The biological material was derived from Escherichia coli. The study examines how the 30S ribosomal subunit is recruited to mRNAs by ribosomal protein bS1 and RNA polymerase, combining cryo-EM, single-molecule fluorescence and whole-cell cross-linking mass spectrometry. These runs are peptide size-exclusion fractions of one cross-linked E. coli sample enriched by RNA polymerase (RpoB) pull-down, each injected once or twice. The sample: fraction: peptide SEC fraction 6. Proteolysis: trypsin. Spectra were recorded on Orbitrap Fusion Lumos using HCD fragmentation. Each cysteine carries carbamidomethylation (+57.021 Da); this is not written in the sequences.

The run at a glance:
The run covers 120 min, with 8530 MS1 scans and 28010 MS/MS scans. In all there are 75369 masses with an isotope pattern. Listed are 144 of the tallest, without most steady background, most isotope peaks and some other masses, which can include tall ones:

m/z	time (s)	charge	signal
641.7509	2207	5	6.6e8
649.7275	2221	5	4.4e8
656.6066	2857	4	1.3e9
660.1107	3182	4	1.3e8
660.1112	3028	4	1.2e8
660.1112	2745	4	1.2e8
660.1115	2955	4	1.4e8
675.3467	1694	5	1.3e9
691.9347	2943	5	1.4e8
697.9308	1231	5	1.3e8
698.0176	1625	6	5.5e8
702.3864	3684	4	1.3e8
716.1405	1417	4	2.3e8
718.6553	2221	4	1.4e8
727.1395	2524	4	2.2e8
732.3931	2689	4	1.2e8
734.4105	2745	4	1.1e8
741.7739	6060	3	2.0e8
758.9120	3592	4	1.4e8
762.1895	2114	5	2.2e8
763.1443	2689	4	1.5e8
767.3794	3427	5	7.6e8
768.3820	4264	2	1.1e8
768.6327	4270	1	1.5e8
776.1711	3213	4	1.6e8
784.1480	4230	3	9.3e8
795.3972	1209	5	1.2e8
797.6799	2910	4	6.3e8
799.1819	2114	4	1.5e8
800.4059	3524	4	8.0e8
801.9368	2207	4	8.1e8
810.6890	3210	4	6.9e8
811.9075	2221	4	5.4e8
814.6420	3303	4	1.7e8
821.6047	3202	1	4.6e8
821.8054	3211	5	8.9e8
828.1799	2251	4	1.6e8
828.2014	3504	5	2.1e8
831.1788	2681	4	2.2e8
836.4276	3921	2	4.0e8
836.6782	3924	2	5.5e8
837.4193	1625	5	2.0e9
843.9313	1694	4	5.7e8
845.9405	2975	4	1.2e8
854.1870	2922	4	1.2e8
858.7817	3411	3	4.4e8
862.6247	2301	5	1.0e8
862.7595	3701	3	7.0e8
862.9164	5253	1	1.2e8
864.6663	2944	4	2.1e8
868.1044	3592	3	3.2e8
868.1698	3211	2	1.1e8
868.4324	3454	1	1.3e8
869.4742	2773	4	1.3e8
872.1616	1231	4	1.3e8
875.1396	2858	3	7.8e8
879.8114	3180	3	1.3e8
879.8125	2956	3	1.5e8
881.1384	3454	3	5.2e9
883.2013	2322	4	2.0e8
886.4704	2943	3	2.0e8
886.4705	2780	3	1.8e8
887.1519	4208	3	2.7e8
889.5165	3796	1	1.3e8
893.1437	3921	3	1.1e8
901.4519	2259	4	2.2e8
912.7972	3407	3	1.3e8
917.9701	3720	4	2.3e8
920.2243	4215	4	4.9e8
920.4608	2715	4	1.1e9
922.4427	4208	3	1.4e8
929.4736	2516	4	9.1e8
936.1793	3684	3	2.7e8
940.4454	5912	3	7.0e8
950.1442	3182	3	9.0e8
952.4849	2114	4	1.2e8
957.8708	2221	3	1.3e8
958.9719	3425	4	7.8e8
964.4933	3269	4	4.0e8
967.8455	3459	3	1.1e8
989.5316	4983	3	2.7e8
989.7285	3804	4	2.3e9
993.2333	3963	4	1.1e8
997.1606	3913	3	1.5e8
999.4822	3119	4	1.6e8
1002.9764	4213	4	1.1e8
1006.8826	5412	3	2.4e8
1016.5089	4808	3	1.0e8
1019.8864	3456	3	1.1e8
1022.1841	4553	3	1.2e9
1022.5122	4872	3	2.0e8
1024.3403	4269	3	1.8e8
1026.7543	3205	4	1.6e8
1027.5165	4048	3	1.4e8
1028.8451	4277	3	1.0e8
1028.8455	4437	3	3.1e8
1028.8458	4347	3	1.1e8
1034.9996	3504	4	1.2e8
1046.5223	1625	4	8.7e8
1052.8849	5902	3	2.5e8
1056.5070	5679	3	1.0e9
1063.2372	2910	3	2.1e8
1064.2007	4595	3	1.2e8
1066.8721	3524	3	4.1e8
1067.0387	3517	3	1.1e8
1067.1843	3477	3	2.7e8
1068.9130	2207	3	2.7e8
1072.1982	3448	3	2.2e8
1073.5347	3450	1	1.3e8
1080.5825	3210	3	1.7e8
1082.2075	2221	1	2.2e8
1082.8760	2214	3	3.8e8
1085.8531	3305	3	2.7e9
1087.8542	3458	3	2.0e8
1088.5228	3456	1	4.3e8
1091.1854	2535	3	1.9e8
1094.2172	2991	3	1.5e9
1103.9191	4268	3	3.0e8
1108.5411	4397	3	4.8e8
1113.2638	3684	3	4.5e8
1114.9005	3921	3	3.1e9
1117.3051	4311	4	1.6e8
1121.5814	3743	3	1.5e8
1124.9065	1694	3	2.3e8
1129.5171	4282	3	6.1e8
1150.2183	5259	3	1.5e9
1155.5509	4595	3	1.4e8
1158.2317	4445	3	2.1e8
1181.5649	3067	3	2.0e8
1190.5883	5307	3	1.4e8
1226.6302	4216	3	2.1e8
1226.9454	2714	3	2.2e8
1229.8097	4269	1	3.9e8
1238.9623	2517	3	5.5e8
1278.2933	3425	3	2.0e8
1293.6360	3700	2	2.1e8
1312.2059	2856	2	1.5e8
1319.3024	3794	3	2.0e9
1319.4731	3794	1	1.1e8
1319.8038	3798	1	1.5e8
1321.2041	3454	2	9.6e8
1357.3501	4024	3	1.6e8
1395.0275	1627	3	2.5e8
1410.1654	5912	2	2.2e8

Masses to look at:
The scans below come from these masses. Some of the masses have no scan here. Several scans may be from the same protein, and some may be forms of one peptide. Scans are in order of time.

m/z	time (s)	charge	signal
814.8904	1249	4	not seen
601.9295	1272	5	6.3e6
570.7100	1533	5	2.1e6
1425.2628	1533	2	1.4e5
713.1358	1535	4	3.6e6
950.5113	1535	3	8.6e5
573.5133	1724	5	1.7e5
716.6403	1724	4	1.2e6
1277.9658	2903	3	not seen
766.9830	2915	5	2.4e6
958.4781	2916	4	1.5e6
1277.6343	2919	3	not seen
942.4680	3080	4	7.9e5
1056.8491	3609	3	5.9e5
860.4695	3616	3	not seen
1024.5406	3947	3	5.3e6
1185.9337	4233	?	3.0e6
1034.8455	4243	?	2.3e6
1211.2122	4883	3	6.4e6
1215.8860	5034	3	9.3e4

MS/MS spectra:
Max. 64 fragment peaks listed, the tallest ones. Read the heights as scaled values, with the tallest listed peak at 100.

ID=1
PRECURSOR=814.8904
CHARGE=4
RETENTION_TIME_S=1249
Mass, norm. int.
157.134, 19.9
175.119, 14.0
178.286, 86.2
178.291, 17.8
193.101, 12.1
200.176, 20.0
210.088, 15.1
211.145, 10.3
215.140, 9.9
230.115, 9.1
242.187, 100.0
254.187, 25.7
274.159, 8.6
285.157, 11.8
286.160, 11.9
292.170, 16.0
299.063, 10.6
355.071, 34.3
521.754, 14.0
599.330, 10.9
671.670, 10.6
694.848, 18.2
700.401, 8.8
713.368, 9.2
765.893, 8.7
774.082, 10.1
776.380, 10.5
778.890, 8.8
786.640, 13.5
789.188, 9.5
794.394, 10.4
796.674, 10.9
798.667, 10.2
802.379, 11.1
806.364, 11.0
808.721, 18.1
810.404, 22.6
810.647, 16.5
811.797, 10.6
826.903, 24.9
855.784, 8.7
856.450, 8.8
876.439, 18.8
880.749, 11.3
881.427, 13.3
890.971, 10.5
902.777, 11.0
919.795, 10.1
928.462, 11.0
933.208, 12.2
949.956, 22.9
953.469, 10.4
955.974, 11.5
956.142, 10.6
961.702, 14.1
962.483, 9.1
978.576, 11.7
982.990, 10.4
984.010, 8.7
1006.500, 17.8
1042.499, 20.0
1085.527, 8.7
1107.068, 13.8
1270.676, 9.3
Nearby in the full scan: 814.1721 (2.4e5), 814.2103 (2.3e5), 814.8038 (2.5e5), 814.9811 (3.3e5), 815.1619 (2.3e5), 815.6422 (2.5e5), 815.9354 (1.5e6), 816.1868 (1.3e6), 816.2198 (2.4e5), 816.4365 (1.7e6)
Plausible peptides:
- AKAEQAGDNLSCIM[+15.9949]VTYPSTHGVYEETIR 90%
Protein: Glycine dehydrogenase (decarboxylating) (gcvP, P33195)
Matched peaks:
y1	175.119
y12²⁺	694.848
y13²⁺	776.380
y6	810.404
y14²⁺	826.903
y15²⁺	876.439
y16²⁺	949.956
y17²⁺	1006.500
b11	1085.527

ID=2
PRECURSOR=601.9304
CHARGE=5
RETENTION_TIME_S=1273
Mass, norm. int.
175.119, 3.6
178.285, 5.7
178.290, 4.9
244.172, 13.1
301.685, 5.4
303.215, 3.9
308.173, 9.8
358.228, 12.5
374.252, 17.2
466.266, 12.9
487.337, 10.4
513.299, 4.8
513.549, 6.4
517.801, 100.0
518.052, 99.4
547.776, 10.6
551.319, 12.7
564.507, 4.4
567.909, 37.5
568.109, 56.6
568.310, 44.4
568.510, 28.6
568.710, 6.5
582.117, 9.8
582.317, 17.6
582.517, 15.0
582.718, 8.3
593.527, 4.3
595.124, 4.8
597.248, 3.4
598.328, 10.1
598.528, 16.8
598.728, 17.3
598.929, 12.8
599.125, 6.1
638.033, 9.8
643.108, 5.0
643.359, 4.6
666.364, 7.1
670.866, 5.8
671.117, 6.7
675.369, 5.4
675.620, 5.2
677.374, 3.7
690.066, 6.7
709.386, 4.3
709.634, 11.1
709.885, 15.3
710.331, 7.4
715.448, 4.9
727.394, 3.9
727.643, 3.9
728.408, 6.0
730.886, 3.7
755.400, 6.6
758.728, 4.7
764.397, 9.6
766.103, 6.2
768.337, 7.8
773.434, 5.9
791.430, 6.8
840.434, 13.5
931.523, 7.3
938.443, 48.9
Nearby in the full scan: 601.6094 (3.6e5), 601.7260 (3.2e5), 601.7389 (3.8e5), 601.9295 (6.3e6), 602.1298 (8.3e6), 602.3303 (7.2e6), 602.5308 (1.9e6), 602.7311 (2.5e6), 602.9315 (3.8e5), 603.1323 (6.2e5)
Plausible peptides:
- VAHECILDIRPLKEETGISELDIAKR 99%
Protein: Glycine dehydrogenase (decarboxylating) (gcvP, P33195)
Matched peaks:
y1	175.119
y4²⁺	244.172
y5²⁺	301.685
y2	303.215
b3	308.173
y6²⁺	358.228
y3	374.252
y8²⁺	466.266
y4	487.337
y10²⁺	551.319
y24⁵⁺	567.909
y24⁵⁺ 13C	568.109
y24⁵⁺ 13C2	568.310
y24⁵⁺ 13C3	568.510
y25⁵⁺	582.117
y25⁵⁺ 13C	582.317
y25⁵⁺ 13C2	582.517
y25⁵⁺ 13C3	582.718
b5	597.248
precursor-H2O⁵⁺	598.328
precursor-NH3⁵⁺	598.528
precursor-NH3⁵⁺ 13C	598.728
precursor-NH3⁵⁺ 13C2	598.929
precursor-NH3⁵⁺ 13C3	599.125
y12²⁺	666.364
y18³⁺	690.066
b12²⁺	709.386
b6	710.331
y6	715.448
y19³⁺	728.408
y13²⁺	730.886
b20³⁺	764.397
y20³⁺	766.103
b13²⁺	773.434
b22³⁺	840.434
y8	931.523
b8	938.443

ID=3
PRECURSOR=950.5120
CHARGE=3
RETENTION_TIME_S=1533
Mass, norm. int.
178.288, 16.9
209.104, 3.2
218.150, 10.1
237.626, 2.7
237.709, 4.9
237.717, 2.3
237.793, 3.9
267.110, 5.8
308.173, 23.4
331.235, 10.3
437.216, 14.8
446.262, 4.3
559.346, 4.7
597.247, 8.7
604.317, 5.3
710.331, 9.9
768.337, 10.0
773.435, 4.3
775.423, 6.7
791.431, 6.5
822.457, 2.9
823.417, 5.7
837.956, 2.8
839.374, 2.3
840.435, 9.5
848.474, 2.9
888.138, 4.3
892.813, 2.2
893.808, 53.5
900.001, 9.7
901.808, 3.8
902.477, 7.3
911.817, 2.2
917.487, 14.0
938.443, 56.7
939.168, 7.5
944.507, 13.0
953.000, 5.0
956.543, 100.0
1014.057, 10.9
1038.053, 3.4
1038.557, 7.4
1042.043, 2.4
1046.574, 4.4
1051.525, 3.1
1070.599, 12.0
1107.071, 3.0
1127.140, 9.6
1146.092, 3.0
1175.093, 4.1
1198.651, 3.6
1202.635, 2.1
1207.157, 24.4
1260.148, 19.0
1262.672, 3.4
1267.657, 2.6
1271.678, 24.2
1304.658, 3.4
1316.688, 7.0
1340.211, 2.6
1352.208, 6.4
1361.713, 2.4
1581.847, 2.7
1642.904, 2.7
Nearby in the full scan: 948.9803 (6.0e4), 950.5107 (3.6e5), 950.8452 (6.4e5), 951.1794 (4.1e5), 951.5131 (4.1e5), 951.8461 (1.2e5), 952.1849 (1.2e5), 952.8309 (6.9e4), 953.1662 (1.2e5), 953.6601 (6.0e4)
Against scan 2, the neutral mass is about 156.10 Da lighter. Shared peaks include that scan's b3, b5, b6, b8 and b13²⁺. Moved by the same mass: that scan's y3 to 218.150 (y2 here), y4 to 331.235 (y3 here), y6 to 559.346 (y5 here), y8 to 775.423 (y7 here).
Plausible peptides:
- VAHECILDIRPLKEETGISELDIAK 99%
Protein: Glycine dehydrogenase (decarboxylating) (gcvP, P33195)
Matched peaks:
int. AH	209.104
y2	218.150
int. HE	267.110
b3	308.173
y3	331.235
b4	437.216
y4	446.262
y5	559.346
b5	597.247
b10²⁺	604.317
b6	710.331
b13²⁺	773.435
y7	775.423
b7	823.417
b14²⁺	837.956
y23³⁺	893.808
y16²⁺	900.001
b15²⁺	902.477
y24³⁺	917.487
b8	938.443
precursor-H2O³⁺	944.507
b16²⁺	953.000
y17²⁺	956.543
y18²⁺	1014.057
b18²⁺	1038.053
b18²⁺ 13C	1038.557
y10	1046.574
b9	1051.525
y19²⁺	1070.599
y20²⁺	1127.140
b20²⁺	1146.092
y21-NH3²⁺	1198.651
b21²⁺	1202.635
y21²⁺	1207.157
b22²⁺	1260.148
y22-H2O²⁺	1262.672
y22²⁺	1271.678
b23²⁺	1316.688
y23²⁺	1340.211
b24²⁺	1352.208
y15	1642.904

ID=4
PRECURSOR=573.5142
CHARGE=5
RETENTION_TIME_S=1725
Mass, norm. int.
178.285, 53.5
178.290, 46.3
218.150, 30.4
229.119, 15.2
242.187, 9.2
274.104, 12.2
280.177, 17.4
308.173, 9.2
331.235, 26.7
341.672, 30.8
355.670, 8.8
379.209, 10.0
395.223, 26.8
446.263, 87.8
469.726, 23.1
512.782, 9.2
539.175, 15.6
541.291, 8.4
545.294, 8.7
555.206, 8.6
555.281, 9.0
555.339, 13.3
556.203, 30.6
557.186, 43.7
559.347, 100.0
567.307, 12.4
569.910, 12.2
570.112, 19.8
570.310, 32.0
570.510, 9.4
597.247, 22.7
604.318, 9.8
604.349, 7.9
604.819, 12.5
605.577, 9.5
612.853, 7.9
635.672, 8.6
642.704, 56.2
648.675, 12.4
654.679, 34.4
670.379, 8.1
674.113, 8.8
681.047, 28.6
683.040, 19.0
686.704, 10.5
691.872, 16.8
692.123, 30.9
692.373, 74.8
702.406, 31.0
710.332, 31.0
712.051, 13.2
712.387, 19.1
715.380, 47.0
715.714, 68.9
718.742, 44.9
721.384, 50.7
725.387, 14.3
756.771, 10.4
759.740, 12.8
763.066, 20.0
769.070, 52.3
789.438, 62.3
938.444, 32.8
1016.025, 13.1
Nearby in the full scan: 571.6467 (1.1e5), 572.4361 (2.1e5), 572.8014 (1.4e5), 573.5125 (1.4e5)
Relative to scan 3, this peptide measures about 14.02 Da heavier. Shared peaks include scan 3's b5, b6, b8, b10²⁺, y2, y3, y4 and y5. Moved by the same mass: that scan's y7 to 789.438.
Plausible peptides:
- VAHECILDIRPLKEETGISE[+14.0157]LDIAK 90%
Protein: Glycine dehydrogenase (decarboxylating) (gcvP, P33195)
Matched peaks:
y2	218.150
int. LD	229.119
int. LK	242.187
y5²⁺	280.177
b3	308.173
y3	331.235
b6²⁺	355.670
y7²⁺	395.223
y4	446.263
b8²⁺	469.726
y5	559.347
precursor-H2O⁵⁺	569.910
precursor-NH3⁵⁺	570.112
precursor-NH3⁵⁺ 13C	570.310
precursor-NH3⁵⁺ 13C2	570.510
b5	597.247
b10²⁺	604.318
b10²⁺ 13C	604.819
b16³⁺	635.672
y17³⁺	642.704
b17³⁺	654.679
y18³⁺	681.047
b18³⁺	692.373
y6	702.406
b6	710.332
y13-NH3²⁺	715.380
y19³⁺	718.742
b19³⁺	721.384
b20³⁺	769.070
y7	789.438
b8	938.444

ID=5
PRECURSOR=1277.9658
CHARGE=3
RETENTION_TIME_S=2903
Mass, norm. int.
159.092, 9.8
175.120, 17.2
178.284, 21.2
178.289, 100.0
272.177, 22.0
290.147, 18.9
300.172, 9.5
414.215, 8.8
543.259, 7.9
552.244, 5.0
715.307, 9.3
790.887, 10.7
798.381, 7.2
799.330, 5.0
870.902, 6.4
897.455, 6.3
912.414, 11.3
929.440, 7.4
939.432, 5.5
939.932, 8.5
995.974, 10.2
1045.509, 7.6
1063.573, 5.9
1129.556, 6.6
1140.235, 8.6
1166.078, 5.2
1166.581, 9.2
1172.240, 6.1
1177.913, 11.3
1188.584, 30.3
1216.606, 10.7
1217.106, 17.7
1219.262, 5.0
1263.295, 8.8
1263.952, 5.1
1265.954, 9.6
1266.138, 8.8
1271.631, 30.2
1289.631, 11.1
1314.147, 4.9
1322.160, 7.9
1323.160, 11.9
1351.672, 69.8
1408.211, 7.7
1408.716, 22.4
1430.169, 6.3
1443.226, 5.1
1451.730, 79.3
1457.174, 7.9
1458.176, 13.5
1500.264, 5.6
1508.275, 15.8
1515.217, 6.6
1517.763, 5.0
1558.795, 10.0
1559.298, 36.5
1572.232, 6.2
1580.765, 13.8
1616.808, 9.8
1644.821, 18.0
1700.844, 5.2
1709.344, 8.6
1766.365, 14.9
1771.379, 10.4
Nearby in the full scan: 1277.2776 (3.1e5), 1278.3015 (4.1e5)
Plausible peptides:
- WLNEGDTISIGNVTLQVLHCPGHTPGHVVFFDDR selected as M+1 99%
Protein: Hydroxyacylglutathione hydrolase GloC (gloC, P75849)
Matched peaks:
imm W	159.092
y1	175.120
a2	272.177
y2	290.147
b2	300.172
b3	414.215
b4	543.259
y4	552.244
b6	715.307
y14²⁺	790.887
y6	798.381
b7-NH3	799.330
y15²⁺	870.902
y7	897.455
b8-NH3	912.414
b8	929.440
y16²⁺	939.432
y16²⁺ 13C	939.932
y17²⁺	995.974
y18²⁺	1045.509
b10	1129.556
y20²⁺	1166.078
y20²⁺ 13C	1166.581
y32³⁺	1177.913
y10	1188.584
y21²⁺	1216.606
y21²⁺ 13C	1217.106
y22²⁺	1266.138
b23²⁺	1271.631
y11	1289.631
y23-H2O²⁺	1314.147
b24²⁺	1322.160
y23²⁺	1323.160
y24²⁺	1351.672
y25²⁺	1408.211
y25²⁺ 13C	1408.716
y26-NH3²⁺	1443.226
y26²⁺	1451.730
y27²⁺	1508.275
y28²⁺	1558.795
y28²⁺ 13C	1559.298
y14	1580.765
y30²⁺	1644.821
y31²⁺	1709.344
y32²⁺	1766.365
b32²⁺	1771.379

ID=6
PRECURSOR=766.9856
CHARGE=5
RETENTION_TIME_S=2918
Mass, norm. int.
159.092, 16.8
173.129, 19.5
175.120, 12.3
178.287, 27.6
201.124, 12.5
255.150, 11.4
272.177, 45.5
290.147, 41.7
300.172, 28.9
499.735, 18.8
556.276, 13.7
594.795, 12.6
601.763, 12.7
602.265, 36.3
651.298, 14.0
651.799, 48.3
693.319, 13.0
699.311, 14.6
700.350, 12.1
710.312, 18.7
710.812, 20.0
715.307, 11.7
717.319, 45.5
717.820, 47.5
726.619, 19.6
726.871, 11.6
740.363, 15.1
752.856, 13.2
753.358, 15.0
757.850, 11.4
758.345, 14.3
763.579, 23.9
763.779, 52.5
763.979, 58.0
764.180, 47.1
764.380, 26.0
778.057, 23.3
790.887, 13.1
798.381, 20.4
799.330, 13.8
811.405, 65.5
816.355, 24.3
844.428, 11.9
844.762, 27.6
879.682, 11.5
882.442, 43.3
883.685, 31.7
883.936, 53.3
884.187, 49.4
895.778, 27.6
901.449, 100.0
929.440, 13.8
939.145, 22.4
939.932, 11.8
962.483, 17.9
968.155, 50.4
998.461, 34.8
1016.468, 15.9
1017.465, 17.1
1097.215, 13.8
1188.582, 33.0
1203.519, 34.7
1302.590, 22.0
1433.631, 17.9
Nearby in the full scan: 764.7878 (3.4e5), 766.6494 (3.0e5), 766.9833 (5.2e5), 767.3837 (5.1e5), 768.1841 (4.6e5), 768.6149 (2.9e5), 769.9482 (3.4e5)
Plausible peptides:
- WLNEGDTISIGNVTLQVLHCPGHTPGHVVFFDDR 90%
Protein: Hydroxyacylglutathione hydrolase GloC (gloC, P75849)
Matched peaks:
imm W	159.092
int. IS-CO	173.129
y1	175.120
int. IS	201.124
a2	272.177
y2	290.147
b2	300.172
y10²⁺	594.795
y5	699.311
b6	715.307
precursor-NH3⁵⁺	763.579
precursor-NH3⁵⁺ 13C	763.779
precursor-NH3⁵⁺ 13C2	763.979
precursor-NH3⁵⁺ 13C3	764.180
y14²⁺	790.887
y6	798.381
b7-NH3	799.330
y21³⁺	811.405
b7	816.355
y22³⁺	844.428
y22³⁺ 13C	844.762
y23³⁺	882.442
y24³⁺	901.449
b8	929.440
y25³⁺	939.145
y26³⁺	968.155
b9-H2O	998.461
b9	1016.468
b9 13C	1017.465
y10	1188.582

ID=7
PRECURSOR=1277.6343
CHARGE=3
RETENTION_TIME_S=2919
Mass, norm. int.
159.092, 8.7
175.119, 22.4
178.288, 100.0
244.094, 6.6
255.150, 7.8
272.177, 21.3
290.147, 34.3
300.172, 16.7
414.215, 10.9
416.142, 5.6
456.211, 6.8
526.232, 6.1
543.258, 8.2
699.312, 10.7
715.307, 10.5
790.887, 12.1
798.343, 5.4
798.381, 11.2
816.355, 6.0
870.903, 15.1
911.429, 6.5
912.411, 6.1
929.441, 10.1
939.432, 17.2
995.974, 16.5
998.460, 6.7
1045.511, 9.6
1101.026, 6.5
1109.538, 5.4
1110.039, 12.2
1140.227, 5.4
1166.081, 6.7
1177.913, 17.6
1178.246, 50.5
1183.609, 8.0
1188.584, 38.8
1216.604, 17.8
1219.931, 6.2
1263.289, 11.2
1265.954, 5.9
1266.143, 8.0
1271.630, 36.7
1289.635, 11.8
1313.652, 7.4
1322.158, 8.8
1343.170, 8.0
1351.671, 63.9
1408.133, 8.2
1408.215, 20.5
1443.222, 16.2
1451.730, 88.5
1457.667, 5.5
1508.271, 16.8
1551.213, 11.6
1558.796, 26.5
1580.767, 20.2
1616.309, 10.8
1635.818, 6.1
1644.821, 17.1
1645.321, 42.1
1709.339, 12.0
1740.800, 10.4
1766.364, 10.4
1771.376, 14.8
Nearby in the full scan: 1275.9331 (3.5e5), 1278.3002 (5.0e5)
Same neutral mass as scan 6, at another charge and at about the same time. Recurring here: that scan's b7, b8, y1, y2, y5, y6, y10 and y14²⁺.
Plausible peptides:
- WLNEGDTISIGNVTLQVLHCPGHTPGHVVFFDDR 99%
Protein: Hydroxyacylglutathione hydrolase GloC (gloC, P75849)
Matched peaks:
imm W	159.092
y1	175.119
int. NE	244.094
a2	272.177
y2	290.147
b2	300.172
b3	414.215
int. NEGD	416.142
b4-NH3	526.232
b4	543.258
y5	699.312
b6	715.307
y14²⁺	790.887
b7-H2O	798.343
y6	798.381
b7	816.355
y15²⁺	870.903
b8-H2O	911.429
b8-NH3	912.411
b8	929.441
y16²⁺	939.432
y17²⁺	995.974
b9-H2O	998.460
y18²⁺	1045.511
y19-NH3²⁺	1101.026
y19²⁺	1109.538
y19²⁺ 13C	1110.039
y20²⁺	1166.081
y32³⁺	1177.913
y32³⁺ 13C	1178.246
y10	1188.584
y21²⁺	1216.604
y22²⁺	1266.143
b23²⁺	1271.630
y11	1289.635
b24-NH3²⁺	1313.652
b24²⁺	1322.158
y24-NH3²⁺	1343.170
y24²⁺	1351.671
y25²⁺	1408.215
y26-NH3²⁺	1443.222
y26²⁺	1451.730
y27²⁺	1508.271
y28²⁺	1558.796
y14	1580.767
y29²⁺	1616.309
y30-H2O²⁺	1635.818
y30²⁺	1644.821
y30²⁺ 13C	1645.321
y31²⁺	1709.339
y15	1740.800
y32²⁺	1766.364
b32²⁺	1771.376

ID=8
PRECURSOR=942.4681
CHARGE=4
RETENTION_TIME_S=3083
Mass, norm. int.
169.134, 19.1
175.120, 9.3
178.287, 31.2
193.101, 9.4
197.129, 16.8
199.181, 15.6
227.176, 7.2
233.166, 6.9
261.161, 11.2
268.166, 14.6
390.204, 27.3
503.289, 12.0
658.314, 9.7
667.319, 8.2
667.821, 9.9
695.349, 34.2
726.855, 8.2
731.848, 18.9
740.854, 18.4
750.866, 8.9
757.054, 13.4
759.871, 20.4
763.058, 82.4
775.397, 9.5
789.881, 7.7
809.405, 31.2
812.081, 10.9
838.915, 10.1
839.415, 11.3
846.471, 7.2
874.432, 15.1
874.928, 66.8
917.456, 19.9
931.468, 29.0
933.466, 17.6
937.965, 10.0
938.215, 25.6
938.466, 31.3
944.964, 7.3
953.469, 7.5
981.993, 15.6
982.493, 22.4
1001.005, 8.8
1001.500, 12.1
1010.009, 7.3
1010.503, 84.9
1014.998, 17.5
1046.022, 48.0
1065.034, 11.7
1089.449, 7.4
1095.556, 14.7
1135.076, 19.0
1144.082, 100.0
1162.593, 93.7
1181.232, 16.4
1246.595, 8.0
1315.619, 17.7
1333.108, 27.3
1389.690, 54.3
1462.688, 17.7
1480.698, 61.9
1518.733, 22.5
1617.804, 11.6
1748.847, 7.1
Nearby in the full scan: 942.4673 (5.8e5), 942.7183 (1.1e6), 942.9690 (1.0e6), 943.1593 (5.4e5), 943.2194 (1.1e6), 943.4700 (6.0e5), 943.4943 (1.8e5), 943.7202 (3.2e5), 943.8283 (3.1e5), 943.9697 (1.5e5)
Plausible peptides:
- LIDYGFHAPTMSFPVAGTLMVEPTESESKVELDR 90%
Protein: Glycine dehydrogenase (decarboxylating) (gcvP, P33195)
Matched peaks:
int. PV-CO	169.134
y1	175.120
int. PV	197.129
a2	199.181
b2	227.176
int. PVA	268.166
b12-H2O²⁺	658.314
b12²⁺	667.319
b12²⁺ 13C	667.821
y12²⁺	695.349
b13-H2O²⁺	731.848
b13²⁺	740.854
y13-H2O²⁺	750.866
y13²⁺	759.871
y21³⁺	763.058
y14²⁺	809.405
y22³⁺	812.081
b15²⁺	838.915
b15²⁺ 13C	839.415
y7	846.471
b16²⁺	874.432
y15²⁺	874.928
b8	917.456
y16²⁺	931.468
precursor-H2O⁴⁺	937.965
precursor-NH3⁴⁺	938.215
precursor-NH3⁴⁺ 13C	938.466
b18²⁺	953.469
y17²⁺	981.993
y17²⁺ 13C	982.493
b19-H2O²⁺	1001.005
y18-H2O²⁺	1001.500
b19²⁺	1010.009
y18²⁺	1010.503
y19²⁺	1046.022
y20²⁺	1095.556
y21-H2O²⁺	1135.076
y21²⁺	1144.082
b11	1246.595
b12-H2O	1315.619
y12	1389.690
b13-H2O	1462.688
b13	1480.698
y13	1518.733
y14	1617.804
y15	1748.847

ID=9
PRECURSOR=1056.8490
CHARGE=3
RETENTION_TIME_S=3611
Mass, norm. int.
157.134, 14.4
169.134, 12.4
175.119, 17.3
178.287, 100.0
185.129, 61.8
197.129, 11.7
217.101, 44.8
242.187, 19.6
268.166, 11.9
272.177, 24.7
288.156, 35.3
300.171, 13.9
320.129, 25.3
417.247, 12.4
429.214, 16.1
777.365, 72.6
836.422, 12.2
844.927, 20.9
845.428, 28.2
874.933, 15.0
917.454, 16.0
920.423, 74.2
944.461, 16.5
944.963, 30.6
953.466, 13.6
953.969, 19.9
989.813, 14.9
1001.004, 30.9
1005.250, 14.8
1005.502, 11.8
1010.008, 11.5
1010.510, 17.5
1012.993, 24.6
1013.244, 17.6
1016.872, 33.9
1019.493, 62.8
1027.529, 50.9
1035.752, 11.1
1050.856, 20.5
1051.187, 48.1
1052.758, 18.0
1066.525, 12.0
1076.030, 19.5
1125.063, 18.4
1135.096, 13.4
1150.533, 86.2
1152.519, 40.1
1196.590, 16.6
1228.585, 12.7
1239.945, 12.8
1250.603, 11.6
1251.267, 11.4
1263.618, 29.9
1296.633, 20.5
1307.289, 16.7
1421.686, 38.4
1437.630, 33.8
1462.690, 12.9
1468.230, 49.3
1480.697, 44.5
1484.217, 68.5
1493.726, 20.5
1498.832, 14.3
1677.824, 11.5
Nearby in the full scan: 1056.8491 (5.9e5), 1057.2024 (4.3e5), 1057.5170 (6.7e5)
Plausible peptides:
- LIDYGFHAPTMSFPVAGTLMVE[+14.0157]PTESESK 40%
Protein: Glycine dehydrogenase (decarboxylating) (gcvP, P33195), if the peptide is right
Matched peaks:
int. PV-CO	169.134
int. PV	197.129
y4-NH3²⁺	217.101
int. PVA	268.166
int. TMS	320.129
y7	777.365
y16²⁺	844.927
y16²⁺ 13C	845.428
b8	917.454
y8	920.423
b18-H2O²⁺	944.461
b18-H2O²⁺ 13C	944.963
b18²⁺	953.466
b18²⁺ 13C	953.969
b19-H2O²⁺	1001.004
b19²⁺	1010.008
b19²⁺ 13C	1010.510
y9	1019.493
precursor-H2O³⁺	1050.856
precursor-H2O³⁺ 13C	1051.187
b20-H2O²⁺	1066.525
b21²⁺	1125.063
y10	1150.533
b22²⁺	1196.590
b11-H2O	1228.585
y11	1263.618
y13	1421.686
b13-H2O	1462.690
b13	1480.697

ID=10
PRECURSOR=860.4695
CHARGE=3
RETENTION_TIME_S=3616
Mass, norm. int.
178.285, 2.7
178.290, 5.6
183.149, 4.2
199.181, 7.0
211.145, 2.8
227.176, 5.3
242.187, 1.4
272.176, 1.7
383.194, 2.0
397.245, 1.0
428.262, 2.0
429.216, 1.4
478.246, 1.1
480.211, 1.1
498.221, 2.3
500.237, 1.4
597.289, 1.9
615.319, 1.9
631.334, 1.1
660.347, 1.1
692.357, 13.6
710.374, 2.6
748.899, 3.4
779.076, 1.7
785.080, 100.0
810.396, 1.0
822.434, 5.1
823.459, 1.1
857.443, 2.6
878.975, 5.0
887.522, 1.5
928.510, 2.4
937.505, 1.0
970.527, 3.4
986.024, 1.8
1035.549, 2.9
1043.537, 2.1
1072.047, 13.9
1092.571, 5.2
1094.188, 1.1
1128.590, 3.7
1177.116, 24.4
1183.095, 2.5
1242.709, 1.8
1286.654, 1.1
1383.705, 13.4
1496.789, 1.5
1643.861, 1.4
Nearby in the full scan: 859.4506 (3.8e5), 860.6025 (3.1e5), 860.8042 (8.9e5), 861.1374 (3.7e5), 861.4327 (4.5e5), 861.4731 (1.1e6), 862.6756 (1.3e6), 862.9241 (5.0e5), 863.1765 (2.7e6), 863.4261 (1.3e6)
Plausible peptides:
- LLPLGDDVIFIPGHGPLSTLGYER 99%
Protein: Hydroxyacylglutathione hydrolase GloC (gloC, P75849)
Matched peaks:
int. LP-CO	183.149
a2	199.181
int. LP	211.145
b2	227.176
int. PLGD	383.194
int. PLGDD	498.221
int. PLGDDV	597.289
y11²⁺	615.319
y13²⁺	692.357
y14²⁺	748.899
y22³⁺	785.080
y15²⁺	822.434
b8	823.459
y16²⁺	878.975
y17²⁺	928.510
y18²⁺	986.024
y9	1035.549
y19²⁺	1043.537
y20²⁺	1072.047
y10	1092.571
y21²⁺	1128.590
y22²⁺	1177.116
y12	1286.654
y13	1383.705
y14	1496.789
y15	1643.861

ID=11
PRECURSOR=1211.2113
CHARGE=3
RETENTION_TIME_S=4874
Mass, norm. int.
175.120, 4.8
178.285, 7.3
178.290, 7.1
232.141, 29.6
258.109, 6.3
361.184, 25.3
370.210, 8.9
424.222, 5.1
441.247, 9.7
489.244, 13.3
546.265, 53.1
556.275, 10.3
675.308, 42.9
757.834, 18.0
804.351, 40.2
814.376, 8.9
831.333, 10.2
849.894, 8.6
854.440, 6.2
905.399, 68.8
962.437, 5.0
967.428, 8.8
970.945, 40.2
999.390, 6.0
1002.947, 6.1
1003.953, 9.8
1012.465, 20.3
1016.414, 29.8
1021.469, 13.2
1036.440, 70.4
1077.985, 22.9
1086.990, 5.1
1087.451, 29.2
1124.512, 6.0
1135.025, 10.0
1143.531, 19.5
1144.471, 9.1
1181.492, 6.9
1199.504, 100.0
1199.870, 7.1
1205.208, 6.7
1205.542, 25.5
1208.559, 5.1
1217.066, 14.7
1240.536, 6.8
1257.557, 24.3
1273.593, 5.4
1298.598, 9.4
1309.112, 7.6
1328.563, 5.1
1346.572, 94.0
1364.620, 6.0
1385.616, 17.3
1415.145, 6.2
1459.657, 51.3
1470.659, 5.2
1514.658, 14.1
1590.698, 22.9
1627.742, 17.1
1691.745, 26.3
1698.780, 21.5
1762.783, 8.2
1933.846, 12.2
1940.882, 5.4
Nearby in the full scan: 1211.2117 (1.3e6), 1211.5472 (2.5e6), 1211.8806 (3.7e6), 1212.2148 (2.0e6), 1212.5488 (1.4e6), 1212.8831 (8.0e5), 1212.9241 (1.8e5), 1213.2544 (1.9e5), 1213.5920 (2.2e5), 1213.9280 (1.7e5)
Plausible peptides:
- AALNADCDGQAGLQELAGNATMLFYMTEEGQEGR 99%
Protein: 1,4-dihydroxy-2-naphthoyl-CoA synthase (menB, P0ABU0)
Matched peaks:
y1	175.120
y2	232.141
int. QE	258.109
y3	361.184
b4	370.210
b5-NH3	424.222
b5	441.247
y4	489.244
y5	546.265
b6	556.275
y6	675.308
y7	804.351
b8	831.333
y8	905.399
y17²⁺	967.428
b10-NH3	999.390
y18²⁺	1002.947
b10	1016.414
y9	1036.440
b11	1087.451
b12	1144.471
y10-H2O	1181.492
y10	1199.504
precursor-H2O³⁺	1205.208
precursor-NH3³⁺	1205.542
b13-NH3	1240.536
b13	1257.557
y11-H2O	1328.563
y11	1346.572
b14	1385.616
y12	1459.657
b15	1514.658
y13	1590.698
b16	1627.742
y14	1691.745
b17	1698.780
y15	1762.783
y17	1933.846
b20	1940.882

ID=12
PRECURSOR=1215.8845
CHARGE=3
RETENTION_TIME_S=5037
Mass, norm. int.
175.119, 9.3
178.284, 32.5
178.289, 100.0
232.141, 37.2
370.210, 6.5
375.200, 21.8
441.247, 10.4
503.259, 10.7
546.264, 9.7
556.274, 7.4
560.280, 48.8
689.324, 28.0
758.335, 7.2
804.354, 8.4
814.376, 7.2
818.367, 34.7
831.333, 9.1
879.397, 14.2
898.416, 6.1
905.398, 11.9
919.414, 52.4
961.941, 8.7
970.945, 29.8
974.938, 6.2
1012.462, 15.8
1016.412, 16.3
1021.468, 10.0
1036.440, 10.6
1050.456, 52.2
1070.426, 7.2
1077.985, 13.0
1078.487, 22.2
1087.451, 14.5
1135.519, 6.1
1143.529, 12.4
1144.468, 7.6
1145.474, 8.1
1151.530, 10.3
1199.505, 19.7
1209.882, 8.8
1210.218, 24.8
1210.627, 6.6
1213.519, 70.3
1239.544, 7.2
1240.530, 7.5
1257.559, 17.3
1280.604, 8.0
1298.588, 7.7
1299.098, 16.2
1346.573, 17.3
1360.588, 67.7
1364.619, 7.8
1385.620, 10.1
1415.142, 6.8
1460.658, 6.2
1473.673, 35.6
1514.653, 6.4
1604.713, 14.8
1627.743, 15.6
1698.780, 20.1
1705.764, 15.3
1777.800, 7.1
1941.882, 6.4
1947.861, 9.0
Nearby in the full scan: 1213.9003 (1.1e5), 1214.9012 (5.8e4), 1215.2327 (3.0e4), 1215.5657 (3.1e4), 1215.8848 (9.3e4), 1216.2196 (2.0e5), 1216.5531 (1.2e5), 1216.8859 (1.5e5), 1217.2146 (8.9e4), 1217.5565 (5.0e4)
Compared with scan 11, the neutral mass is about 14.02 Da heavier. The peaks in common include that scan's b12, b13, b14, b15, b16, b17, y1 and y2. Moved by the same mass: scan 11's y3 to 375.200, y4 to 503.259, y5 to 560.280, y6 to 689.324, y7 to 818.367.
Plausible peptides:
- AALNADCDGQAGLQELAGNATMLFYMTEEGQE[+14.0157]GR 90%
Protein: 1,4-dihydroxy-2-naphthoyl-CoA synthase (menB, P0ABU0)
Matched peaks:
y1	175.119
y2	232.141
b4	370.210
y3	375.200
b5	441.247
y4	503.259
b6	556.274
y5	560.280
y6	689.324
y7	818.367
b8	831.333
y8	919.414
b10	1016.412
y9	1050.456
b11-NH3	1070.426
b11	1087.451
b12	1144.468
b12 13C	1145.474
precursor-H2O³⁺	1209.882
precursor-NH3³⁺	1210.218
y10	1213.519
b13-H2O	1239.544
b13-NH3	1240.530
b13	1257.559
y11	1360.588
b14	1385.620
y12	1473.673
b15	1514.653
y13	1604.713
b16	1627.743
b17	1698.780
y14	1705.764
y17	1947.861

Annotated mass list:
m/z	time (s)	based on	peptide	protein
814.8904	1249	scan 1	AKAEQAGDNLSCIM[+15.9949]VTYPSTHGVYEETIR	gcvP
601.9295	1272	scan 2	VAHECILDIRPLKEETGISELDIAKR	gcvP
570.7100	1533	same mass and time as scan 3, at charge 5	VAHECILDIRPLKEETGISELDIAK	gcvP
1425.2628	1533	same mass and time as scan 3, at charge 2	VAHECILDIRPLKEETGISELDIAK	gcvP
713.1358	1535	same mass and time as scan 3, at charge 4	VAHECILDIRPLKEETGISELDIAK	gcvP
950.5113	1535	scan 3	VAHECILDIRPLKEETGISELDIAK	gcvP
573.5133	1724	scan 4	VAHECILDIRPLKEETGISE[+14.0157]LDIAK	gcvP
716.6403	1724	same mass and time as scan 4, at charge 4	VAHECILDIRPLKEETGISE[+14.0157]LDIAK	gcvP
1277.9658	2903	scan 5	WLNEGDTISIGNVTLQVLHCPGHTPGHVVFFDDR selected as M+1	gloC
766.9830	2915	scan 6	WLNEGDTISIGNVTLQVLHCPGHTPGHVVFFDDR	gloC
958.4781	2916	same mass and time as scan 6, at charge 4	WLNEGDTISIGNVTLQVLHCPGHTPGHVVFFDDR	gloC
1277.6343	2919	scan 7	WLNEGDTISIGNVTLQVLHCPGHTPGHVVFFDDR	gloC
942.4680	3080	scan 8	LIDYGFHAPTMSFPVAGTLMVEPTESESKVELDR	gcvP
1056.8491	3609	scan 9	LIDYGFHAPTMSFPVAGTLMVE[+14.0157]PTESESK (only a guess)	gcvP, if the peptide is right
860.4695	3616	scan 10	LLPLGDDVIFIPGHGPLSTLGYER	gloC
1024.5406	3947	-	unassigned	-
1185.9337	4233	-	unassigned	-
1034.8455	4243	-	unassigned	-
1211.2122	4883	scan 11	AALNADCDGQAGLQELAGNATMLFYMTEEGQEGR	menB
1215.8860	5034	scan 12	AALNADCDGQAGLQELAGNATMLFYMTEEGQE[+14.0157]GR	menB

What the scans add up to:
- Scans 1, 2, 3, 4 and 8: 4 peptides of Glycine dehydrogenase (decarboxylating) (gcvP, P33195). These scans cover residues 637-665 and 811-870 of its 957 residues. Scan 9 may belong here too.
- Scans 5, 6, 7 and 10: 2 peptides of Hydroxyacylglutathione hydrolase GloC (gloC, P75849). These scans cover residues 110-143 and 179-202 of its 215 residues.